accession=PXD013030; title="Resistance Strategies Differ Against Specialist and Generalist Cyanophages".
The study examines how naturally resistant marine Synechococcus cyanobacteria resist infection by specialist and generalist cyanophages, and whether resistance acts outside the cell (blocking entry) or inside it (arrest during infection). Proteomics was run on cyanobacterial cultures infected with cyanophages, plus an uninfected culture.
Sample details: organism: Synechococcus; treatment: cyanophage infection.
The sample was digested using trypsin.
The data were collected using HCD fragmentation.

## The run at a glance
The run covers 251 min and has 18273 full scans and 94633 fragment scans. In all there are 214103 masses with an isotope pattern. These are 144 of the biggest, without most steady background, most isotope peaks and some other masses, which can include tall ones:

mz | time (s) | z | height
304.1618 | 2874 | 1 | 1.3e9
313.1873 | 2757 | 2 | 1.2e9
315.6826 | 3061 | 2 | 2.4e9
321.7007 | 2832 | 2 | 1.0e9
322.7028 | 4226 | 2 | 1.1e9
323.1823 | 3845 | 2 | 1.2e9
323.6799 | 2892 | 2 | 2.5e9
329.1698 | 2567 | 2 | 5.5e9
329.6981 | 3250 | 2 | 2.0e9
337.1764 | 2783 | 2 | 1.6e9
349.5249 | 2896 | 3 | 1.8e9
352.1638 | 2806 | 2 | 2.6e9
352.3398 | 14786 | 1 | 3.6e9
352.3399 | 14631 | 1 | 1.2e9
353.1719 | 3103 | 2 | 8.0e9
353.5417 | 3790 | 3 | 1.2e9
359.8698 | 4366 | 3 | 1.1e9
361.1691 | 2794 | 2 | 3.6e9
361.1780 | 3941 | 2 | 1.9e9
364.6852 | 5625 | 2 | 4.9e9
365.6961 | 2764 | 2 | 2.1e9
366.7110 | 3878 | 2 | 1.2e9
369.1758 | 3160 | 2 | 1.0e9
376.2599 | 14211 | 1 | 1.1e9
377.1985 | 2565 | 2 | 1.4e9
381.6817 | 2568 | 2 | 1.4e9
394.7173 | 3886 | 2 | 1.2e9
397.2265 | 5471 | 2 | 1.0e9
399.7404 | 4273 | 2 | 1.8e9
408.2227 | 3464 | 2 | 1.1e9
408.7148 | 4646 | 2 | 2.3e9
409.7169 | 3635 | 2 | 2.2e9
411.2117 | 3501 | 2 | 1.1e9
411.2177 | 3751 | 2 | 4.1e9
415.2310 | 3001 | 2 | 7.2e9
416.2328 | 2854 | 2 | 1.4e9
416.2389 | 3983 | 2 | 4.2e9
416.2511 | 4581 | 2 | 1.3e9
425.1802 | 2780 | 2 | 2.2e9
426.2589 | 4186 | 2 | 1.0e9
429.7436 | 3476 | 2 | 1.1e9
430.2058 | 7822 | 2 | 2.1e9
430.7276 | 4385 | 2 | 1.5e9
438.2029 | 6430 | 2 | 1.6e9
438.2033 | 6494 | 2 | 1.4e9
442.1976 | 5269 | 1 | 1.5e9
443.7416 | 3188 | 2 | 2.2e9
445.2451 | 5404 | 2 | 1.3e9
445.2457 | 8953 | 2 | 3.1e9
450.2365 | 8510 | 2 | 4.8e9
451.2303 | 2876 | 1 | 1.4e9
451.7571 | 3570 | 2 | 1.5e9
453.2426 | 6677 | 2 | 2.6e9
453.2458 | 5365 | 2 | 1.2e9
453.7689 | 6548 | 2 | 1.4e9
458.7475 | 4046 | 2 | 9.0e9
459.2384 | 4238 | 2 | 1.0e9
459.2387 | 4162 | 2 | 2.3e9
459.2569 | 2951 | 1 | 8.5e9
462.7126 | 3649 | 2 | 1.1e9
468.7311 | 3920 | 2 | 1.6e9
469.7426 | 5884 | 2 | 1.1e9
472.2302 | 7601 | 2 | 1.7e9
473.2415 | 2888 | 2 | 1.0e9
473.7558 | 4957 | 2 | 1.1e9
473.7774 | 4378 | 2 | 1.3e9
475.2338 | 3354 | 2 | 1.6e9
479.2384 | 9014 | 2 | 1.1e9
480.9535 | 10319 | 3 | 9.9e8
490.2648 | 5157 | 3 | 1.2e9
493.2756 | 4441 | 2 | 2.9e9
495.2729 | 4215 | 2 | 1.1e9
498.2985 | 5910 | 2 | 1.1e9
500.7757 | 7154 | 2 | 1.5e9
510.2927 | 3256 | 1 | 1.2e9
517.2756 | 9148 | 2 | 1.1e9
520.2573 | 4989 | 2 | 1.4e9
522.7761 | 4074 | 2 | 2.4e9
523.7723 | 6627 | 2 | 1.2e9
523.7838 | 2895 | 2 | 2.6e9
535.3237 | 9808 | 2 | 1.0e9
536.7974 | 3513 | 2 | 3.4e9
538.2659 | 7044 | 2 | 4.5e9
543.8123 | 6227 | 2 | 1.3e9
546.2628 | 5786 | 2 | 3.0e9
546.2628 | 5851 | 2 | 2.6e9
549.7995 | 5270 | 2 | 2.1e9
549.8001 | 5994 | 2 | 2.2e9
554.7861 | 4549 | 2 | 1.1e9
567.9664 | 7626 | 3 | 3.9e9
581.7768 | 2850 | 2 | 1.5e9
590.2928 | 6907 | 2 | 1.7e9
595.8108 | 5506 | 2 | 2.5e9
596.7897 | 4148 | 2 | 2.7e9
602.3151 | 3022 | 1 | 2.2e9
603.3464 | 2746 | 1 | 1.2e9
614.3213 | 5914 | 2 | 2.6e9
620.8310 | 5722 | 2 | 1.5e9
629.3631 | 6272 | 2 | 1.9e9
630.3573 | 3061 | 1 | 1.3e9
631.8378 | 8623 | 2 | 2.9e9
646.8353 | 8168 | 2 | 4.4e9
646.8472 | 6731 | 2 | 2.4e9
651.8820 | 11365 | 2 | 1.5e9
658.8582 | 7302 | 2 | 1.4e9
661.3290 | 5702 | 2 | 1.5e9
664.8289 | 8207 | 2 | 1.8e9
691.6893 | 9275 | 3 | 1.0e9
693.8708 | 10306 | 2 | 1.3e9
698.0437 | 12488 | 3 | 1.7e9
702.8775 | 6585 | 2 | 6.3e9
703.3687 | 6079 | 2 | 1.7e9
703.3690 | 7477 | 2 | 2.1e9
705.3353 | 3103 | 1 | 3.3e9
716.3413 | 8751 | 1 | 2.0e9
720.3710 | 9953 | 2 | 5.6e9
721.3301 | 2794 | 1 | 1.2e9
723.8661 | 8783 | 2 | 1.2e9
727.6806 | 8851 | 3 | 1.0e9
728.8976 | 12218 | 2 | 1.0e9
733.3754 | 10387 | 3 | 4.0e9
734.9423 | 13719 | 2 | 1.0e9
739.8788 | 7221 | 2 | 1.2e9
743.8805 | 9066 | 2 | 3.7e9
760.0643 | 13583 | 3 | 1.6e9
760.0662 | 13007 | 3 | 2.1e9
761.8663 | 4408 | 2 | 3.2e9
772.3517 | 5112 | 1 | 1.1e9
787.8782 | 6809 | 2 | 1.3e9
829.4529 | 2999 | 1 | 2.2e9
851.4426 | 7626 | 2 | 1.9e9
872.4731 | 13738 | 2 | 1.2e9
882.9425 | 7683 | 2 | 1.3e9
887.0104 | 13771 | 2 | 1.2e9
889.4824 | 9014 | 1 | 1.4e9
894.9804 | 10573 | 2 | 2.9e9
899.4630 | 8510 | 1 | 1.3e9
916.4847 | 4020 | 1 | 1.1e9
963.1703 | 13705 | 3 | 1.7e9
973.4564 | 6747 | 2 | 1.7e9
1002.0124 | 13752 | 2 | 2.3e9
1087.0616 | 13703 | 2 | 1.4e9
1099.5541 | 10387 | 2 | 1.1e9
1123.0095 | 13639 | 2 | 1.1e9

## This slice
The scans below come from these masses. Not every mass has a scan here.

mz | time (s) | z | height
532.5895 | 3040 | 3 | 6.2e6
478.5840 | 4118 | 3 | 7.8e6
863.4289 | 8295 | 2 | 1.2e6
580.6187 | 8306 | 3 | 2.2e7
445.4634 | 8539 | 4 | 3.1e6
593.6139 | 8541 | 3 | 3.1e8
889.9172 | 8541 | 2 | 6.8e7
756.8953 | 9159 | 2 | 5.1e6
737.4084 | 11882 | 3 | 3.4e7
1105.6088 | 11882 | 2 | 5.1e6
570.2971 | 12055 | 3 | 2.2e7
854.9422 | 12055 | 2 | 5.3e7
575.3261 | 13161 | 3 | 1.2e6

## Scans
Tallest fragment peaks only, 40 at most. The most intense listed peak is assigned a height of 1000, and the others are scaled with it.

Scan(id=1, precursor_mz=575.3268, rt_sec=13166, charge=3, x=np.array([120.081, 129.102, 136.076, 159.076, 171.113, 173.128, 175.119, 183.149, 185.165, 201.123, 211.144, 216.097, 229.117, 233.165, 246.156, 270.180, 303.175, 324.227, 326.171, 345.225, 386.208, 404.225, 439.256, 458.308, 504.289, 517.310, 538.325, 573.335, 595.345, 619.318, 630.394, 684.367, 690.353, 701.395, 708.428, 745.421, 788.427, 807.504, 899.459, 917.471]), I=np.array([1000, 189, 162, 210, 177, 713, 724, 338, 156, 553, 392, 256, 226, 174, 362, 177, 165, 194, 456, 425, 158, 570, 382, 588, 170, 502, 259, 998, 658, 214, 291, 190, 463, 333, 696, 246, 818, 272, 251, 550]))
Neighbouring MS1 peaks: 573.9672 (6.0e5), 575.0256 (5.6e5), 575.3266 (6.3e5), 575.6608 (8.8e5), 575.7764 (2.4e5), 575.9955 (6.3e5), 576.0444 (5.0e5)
Top hit: DPILVGIVESQDLVAR
Probability correct: 99%
Peak annotations: 171.113 internal GI | 175.119 y1 | 183.149 internal PI-CO | 201.123 internal VE-CO | 211.144 internal PI | 216.097 internal SQ | 229.117 internal VE | 246.156 y2 | 270.180 internal LVG | 324.227 internal PIL | 326.171 b3 | 345.225 y3 | 386.208 y7-NH3²⁺ | 439.256 b4 | 458.308 y4 | 538.325 b5 | 573.335 y5 | 595.345 b6 | 684.367 y6-NH3 | 701.395 y6 | 708.428 b7 | 788.427 y7 | 807.504 b8 | 899.459 y8-H2O | 917.471 y8

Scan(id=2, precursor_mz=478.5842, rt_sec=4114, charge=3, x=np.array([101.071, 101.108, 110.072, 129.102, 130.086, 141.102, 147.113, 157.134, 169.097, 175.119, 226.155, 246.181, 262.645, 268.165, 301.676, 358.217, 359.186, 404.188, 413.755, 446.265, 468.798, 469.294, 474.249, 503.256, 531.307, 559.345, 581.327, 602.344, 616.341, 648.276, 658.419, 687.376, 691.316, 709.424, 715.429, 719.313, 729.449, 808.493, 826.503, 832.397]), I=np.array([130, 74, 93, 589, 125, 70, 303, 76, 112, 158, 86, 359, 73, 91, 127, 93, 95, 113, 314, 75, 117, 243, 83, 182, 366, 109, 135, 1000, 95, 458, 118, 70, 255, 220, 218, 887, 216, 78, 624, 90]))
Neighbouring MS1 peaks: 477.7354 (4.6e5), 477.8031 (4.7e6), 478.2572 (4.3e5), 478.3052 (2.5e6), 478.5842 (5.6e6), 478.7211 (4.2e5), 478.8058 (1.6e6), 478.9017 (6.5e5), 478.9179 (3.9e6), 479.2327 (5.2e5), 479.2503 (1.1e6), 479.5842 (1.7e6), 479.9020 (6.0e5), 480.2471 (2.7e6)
Top hit: RMESSGAIAMRPK
Probability correct: 90%
Peak annotations: 101.108 immonium K | 129.102 y1-H2O | 130.086 y1-NH3 | 147.113 y1 | 226.155 y2-H2O | 301.676 y5²⁺ | 358.217 y6²⁺ | 359.186 internal AMR | 531.307 y4 | 602.344 y5 | 648.276 b6 | 691.316 a7 | 715.429 y6 | 719.313 b7 | 832.397 b8

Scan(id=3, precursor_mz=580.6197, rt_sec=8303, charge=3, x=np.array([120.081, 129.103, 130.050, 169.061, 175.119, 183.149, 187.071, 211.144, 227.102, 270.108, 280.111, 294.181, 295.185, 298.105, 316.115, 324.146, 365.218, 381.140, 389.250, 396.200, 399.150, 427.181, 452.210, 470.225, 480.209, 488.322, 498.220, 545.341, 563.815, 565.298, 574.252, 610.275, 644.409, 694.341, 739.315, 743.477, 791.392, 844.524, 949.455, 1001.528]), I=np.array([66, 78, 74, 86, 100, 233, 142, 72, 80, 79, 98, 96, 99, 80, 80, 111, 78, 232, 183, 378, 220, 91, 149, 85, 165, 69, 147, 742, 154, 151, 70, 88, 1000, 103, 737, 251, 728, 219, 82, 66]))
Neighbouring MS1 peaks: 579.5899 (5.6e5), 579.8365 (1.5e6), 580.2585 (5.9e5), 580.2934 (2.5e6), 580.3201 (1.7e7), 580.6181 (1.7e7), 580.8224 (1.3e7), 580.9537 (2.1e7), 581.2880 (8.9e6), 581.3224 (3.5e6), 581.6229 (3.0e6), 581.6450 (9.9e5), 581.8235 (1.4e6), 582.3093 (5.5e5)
Top hit: HWQSGE(me)PLPEAEFAK
Probability correct: 60%
Peak annotations: 120.081 immonium F | 129.103 y1-H2O | 324.146 b2 | 365.218 y3 | 396.200 y7²⁺ | 427.181 internal PEAE | 452.210 b3 | 565.298 y5 | 574.252 internal PEAEF | 694.341 y6 | 739.315 b6 | 791.392 y7 | 949.455 b8 | 1001.528 y9

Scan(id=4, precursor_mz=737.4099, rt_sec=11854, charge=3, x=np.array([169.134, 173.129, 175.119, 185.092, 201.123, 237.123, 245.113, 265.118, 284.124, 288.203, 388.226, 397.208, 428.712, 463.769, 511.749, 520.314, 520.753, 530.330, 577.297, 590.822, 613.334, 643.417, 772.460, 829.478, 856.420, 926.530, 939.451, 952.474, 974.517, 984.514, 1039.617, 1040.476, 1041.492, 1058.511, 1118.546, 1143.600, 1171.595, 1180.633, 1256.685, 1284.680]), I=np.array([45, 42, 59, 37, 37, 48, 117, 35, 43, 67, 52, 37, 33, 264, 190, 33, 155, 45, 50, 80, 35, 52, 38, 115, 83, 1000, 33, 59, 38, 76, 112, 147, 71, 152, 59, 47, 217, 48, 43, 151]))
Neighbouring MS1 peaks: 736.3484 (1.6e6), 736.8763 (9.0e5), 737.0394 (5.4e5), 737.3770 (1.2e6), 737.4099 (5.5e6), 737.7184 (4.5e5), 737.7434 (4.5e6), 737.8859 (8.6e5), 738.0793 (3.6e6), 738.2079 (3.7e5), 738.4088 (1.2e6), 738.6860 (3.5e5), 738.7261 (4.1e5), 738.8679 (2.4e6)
Top hit: VRIEDAGDTTLLPGELIELR
Probability correct: 99%
Peak annotations: 175.119 y1 | 284.124 internal PGE | 288.203 y2 | 397.208 internal LPGE | 428.712 b8²⁺ | 463.769 y8²⁺ | 520.314 y9²⁺ | 520.753 b10-H2O²⁺ | 530.330 y4 | 577.297 b11-H2O²⁺ | 613.334 b5 | 643.417 y5 | 772.460 y6 | 829.478 y7 | 856.420 b8 | 926.530 y8 | 939.451 b9-H2O | 1039.617 y9 | 1041.492 b10-NH3 | 1058.511 b10 | 1143.600 a11 | 1171.595 b11 | 1256.685 a12 | 1284.680 b12

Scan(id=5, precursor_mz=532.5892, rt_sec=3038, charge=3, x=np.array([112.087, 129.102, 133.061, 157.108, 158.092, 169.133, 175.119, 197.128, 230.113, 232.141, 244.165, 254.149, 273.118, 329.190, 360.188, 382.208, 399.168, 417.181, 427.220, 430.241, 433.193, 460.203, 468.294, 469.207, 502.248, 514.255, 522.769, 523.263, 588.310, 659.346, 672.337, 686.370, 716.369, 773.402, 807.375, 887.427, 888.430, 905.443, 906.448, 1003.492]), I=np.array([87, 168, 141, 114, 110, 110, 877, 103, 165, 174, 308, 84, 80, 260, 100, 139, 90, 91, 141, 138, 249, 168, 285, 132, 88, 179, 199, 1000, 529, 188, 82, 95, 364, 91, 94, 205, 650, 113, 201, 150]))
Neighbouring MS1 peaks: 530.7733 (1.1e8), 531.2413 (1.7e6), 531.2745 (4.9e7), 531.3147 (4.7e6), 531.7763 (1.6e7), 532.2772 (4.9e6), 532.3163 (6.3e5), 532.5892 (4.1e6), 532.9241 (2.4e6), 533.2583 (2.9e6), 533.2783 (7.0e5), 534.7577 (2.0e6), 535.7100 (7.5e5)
Top hit: N(deam)HREPGSTGAGTTPGR
Probability correct: 95%
Peak annotations: 112.087 immonium R-NH3 | 157.108 y1-H2O | 158.092 y1-NH3 | 175.119 y1 | 230.113 internal TGA | 232.141 y2 | 329.190 y3 | 430.241 y4 | 460.203 b9-H2O²⁺ | 469.207 b9²⁺ | 588.310 y6 | 659.346 y7 | 672.337 y14²⁺ | 716.369 y8 | 887.427 y10-NH3

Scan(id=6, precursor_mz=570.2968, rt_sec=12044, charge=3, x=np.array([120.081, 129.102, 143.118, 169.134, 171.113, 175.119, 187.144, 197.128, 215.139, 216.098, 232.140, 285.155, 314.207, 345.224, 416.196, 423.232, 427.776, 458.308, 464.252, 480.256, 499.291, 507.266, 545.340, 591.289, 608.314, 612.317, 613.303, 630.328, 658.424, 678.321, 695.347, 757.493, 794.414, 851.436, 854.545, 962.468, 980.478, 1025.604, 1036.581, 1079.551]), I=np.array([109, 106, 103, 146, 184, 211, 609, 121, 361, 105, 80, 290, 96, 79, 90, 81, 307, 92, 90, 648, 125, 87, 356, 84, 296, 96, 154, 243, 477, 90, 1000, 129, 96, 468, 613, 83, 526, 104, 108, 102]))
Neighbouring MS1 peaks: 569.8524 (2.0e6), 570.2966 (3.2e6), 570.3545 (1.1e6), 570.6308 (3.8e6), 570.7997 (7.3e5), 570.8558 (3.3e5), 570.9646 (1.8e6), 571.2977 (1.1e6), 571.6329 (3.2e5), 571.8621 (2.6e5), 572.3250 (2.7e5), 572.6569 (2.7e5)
Top hit: TLVANMVEGVSQGFTR
Probability correct: 99%
Peak annotations: 120.081 immonium F | 143.118 internal VA-CO | 171.113 internal VA | 175.119 y1 | 187.144 a2 | 197.128 b2-H2O | 215.139 b2 | 216.098 internal SQ | 285.155 internal VAN | 314.207 b3 | 416.196 internal VANM | 423.232 y3 | 480.256 y4 | 499.291 b5 | 591.289 y5-NH3 | 608.314 y5 | 612.317 b6-H2O | 613.303 b6-NH3 | 630.328 b6 | 678.321 y6-NH3 | 695.347 y6 | 794.414 y7 | 851.436 y8 | 962.468 y9-H2O | 980.478 y9 | 1079.551 y10

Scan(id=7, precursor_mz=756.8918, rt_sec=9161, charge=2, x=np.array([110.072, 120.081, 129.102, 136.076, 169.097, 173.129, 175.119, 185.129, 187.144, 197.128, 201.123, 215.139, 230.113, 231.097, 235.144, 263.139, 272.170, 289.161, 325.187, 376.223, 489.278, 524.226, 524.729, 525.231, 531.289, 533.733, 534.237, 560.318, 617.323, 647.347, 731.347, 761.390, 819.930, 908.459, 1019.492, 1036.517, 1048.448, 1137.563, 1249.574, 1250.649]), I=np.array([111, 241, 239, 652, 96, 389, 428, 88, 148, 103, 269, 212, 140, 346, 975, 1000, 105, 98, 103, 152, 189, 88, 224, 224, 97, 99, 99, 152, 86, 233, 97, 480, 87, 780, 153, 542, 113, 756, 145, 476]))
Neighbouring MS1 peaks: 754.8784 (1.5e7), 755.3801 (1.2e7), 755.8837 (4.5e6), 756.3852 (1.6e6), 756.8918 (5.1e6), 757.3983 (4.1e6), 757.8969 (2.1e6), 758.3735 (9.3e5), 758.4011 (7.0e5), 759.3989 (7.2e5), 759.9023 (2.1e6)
Top hit: YVLTQFNSASLNR
Probability correct: 99%
Peak annotations: 120.081 immonium F | 136.076 immonium Y | 173.129 internal SL-CO | 175.119 y1 | 187.144 internal LT-CO | 197.128 internal LT-H2O | 201.123 internal SL | 215.139 internal LT | 230.113 internal TQ | 235.144 a2 | 263.139 b2 | 289.161 y2 | 376.223 b3 | 489.278 y4 | 560.318 y5 | 647.347 y6 | 761.390 y7 | 908.459 y8 | 1019.492 y9-NH3 | 1036.517 y9 | 1137.563 y10 | 1250.649 y11

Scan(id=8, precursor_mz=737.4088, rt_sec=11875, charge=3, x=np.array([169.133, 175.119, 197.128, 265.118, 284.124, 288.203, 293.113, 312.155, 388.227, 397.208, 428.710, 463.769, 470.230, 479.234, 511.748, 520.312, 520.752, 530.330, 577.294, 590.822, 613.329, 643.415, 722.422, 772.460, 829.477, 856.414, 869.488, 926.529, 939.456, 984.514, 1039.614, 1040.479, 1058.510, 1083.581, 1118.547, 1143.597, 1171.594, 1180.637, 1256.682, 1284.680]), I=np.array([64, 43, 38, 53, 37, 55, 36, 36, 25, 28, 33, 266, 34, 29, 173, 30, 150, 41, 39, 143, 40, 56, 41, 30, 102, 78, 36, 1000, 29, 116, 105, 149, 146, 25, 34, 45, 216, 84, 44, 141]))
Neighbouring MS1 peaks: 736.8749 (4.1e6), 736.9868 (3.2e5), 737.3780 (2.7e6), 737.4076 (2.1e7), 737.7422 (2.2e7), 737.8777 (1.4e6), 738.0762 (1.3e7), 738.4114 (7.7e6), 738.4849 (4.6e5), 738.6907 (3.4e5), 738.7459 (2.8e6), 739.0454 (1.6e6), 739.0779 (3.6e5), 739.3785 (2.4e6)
Same precursor as scan 4 and at about the same time. The peaks in common include that scan's y4, y5, y6, y7, y8, y8²⁺, y9 and y9²⁺.
Top hit: VRIEDAGDTTLLPGELIELR
Probability correct: 99%
Peak annotations: 175.119 y1 | 284.124 internal PGE | 288.203 y2 | 397.208 internal LPGE | 428.710 b8²⁺ | 463.769 y8²⁺ | 470.230 b9-H2O²⁺ | 479.234 b9²⁺ | 520.312 y9²⁺ | 520.752 b10-H2O²⁺ | 530.330 y4 | 577.294 b11-H2O²⁺ | 613.329 b5 | 643.415 y5 | 772.460 y6 | 829.477 y7 | 856.414 b8 | 926.529 y8 | 939.456 b9-H2O | 1039.614 y9 | 1058.510 b10 | 1143.597 a11 | 1171.594 b11 | 1256.682 a12 | 1284.680 b12

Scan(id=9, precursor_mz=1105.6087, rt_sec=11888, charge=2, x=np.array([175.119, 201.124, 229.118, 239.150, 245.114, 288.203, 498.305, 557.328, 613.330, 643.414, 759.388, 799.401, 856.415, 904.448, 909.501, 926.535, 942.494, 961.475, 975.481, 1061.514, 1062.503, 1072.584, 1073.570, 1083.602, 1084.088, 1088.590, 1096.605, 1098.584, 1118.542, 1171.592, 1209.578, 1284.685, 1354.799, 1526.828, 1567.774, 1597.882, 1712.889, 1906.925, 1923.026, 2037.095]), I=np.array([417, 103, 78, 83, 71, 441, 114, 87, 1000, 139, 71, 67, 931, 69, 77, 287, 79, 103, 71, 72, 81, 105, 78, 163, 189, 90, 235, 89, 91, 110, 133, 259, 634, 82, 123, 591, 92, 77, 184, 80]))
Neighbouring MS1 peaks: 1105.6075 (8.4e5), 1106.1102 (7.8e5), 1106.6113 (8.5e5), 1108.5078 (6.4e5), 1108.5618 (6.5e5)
Same neutral mass as scan 8, at another charge and at about the same time. Shared peaks include scan 8's b5, b8, b11, b12, y1, y2, y5 and y8.
Top hit: VRIEDAGDTTLLPGELIELR
Probability correct: 90%
Peak annotations: 175.119 y1 | 239.150 b2-NH3 | 288.203 y2 | 498.305 b4 | 613.330 b5 | 643.414 y5 | 856.415 b8 | 909.501 y8-NH3 | 926.535 y8 | 1096.605 parent-H2O²⁺ | 1171.592 b11 | 1284.685 b12 | 1354.799 y12 | 1526.828 y14 | 1567.774 b15 | 1597.882 y15 | 1712.889 y16 | 1923.026 b18

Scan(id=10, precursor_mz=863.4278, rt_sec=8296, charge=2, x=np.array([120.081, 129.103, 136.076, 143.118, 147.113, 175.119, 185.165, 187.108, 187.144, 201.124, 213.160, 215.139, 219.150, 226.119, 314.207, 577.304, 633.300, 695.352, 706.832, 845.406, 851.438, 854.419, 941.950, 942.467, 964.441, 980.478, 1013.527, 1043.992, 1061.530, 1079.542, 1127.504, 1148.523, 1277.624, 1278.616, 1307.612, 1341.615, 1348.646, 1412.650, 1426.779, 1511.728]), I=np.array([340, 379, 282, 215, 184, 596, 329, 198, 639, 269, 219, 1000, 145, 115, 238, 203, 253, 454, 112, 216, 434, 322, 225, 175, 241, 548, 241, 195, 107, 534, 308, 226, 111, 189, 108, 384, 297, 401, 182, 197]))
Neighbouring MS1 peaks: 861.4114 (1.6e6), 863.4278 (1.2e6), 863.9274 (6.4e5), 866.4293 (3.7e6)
Compared with scan 6, the neutral mass is about 16.97 Da heavier. The peaks in common include that scan's b2, b3, y1, y6, y8, y9 and y10.
Top hit: TLVAN(deam)M(ox)VEGVSQGFTR
Probability correct: 99%
Peak annotations: 120.081 immonium F | 175.119 y1 | 185.165 internal LV-CO | 187.108 internal VS | 187.144 a2 | 213.160 internal LV | 215.139 b2 | 314.207 b3 | 695.352 y6 | 706.832 y13²⁺ | 851.438 y8 | 854.419 parent-H2O²⁺ | 980.478 y9 | 1061.530 y10-H2O | 1079.542 y10 | 1341.615 y12 | 1348.646 y13-CH4SO | 1412.650 y13 | 1511.728 y14

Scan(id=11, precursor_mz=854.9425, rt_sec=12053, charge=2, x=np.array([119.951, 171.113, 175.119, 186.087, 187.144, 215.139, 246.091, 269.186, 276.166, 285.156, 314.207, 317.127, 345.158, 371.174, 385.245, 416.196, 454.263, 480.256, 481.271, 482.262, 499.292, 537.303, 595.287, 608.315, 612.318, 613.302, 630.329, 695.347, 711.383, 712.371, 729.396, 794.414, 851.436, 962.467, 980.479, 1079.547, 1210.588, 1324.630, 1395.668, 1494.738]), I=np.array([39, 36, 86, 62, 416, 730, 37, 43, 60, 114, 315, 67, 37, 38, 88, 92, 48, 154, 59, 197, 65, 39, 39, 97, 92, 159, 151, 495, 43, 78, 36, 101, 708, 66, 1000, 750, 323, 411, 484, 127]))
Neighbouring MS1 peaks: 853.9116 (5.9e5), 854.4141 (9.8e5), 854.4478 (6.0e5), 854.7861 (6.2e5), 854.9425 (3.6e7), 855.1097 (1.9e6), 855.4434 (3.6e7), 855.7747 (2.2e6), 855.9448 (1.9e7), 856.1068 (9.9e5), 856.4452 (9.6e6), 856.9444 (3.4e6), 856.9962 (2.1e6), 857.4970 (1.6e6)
Same neutral mass as scan 6, at another charge and at about the same time. The peaks in common include scan 6's y1, y4, y5, y6, y7, y8, y9 and y10.
Top hit: TLVANMVEGVSQGFTR
Probability correct: 99%
Peak annotations: 171.113 internal VA | 175.119 y1 | 186.087 internal AN | 187.144 a2 | 215.139 b2 | 246.091 internal NM | 276.166 y2 | 285.156 internal VAN | 314.207 b3 | 317.127 internal ANM | 345.158 internal NMV | 385.245 b4 | 416.196 internal VANM | 480.256 y4 | 481.271 b5-H2O | 482.262 b5-NH3 | 499.292 b5 | 608.315 y5 | 612.318 b6-H2O | 613.302 b6-NH3 | 630.329 b6 | 695.347 y6 | 711.383 b7-H2O | 712.371 b7-NH3 | 729.396 b7 | 794.414 y7 | 851.436 y8 | 962.467 y9-H2O | 980.479 y9 | 1079.547 y10 | 1210.588 y11 | 1324.630 y12 | 1395.668 y13 | 1494.738 y14

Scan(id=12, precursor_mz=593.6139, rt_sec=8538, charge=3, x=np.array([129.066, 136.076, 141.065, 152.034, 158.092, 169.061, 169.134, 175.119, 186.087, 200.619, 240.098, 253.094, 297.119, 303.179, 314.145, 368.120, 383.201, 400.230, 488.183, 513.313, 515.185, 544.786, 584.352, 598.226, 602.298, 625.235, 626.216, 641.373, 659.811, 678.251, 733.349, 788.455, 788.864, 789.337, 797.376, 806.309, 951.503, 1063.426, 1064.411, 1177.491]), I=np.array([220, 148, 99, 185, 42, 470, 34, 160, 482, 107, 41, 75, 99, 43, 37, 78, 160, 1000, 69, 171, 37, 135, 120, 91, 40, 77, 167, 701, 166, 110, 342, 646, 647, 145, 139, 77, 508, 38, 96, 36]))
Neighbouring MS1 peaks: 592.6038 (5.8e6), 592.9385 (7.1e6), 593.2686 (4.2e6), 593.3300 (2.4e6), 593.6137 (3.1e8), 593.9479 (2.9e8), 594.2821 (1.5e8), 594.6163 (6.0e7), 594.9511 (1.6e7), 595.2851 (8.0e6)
Top hit: GQQFDDHYFGAIPQR
Probability correct: 99%
Peak annotations: 129.066 internal GA | 136.076 immonium Y | 158.092 a2 | 169.061 b2-NH3 | 175.119 y1 | 186.087 b2 | 200.619 y3²⁺ | 253.094 internal DH | 297.119 b3-NH3 | 303.179 y2 | 314.145 b3 | 368.120 internal DDH | 383.201 y3-NH3 | 400.230 y3 | 513.313 y4 | 515.185 internal FDDH | 544.786 y9²⁺ | 584.352 y5 | 602.298 y10²⁺ | 641.373 y6 | 659.811 y11²⁺ | 733.349 y12²⁺ | 788.864 y13-NH3²⁺ | 797.376 y13²⁺ | 951.503 y8

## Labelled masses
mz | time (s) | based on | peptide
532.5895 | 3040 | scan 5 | N(deam)HREPGSTGAGTTPGR
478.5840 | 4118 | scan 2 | RMESSGAIAMRPK
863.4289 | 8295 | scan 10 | TLVAN(deam)M(ox)VEGVSQGFTR
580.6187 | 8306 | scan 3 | HWQSGE(me)PLPEAEFAK (uncertain)
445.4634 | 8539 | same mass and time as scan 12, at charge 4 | GQQFDDHYFGAIPQR
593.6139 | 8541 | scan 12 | GQQFDDHYFGAIPQR
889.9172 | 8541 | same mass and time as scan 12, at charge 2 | GQQFDDHYFGAIPQR
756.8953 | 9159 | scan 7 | YVLTQFNSASLNR
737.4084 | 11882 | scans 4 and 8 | VRIEDAGDTTLLPGELIELR
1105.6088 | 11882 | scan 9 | VRIEDAGDTTLLPGELIELR
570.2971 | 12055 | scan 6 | TLVANMVEGVSQGFTR
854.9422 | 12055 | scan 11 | TLVANMVEGVSQGFTR
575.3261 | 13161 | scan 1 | DPILVGIVESQDLVAR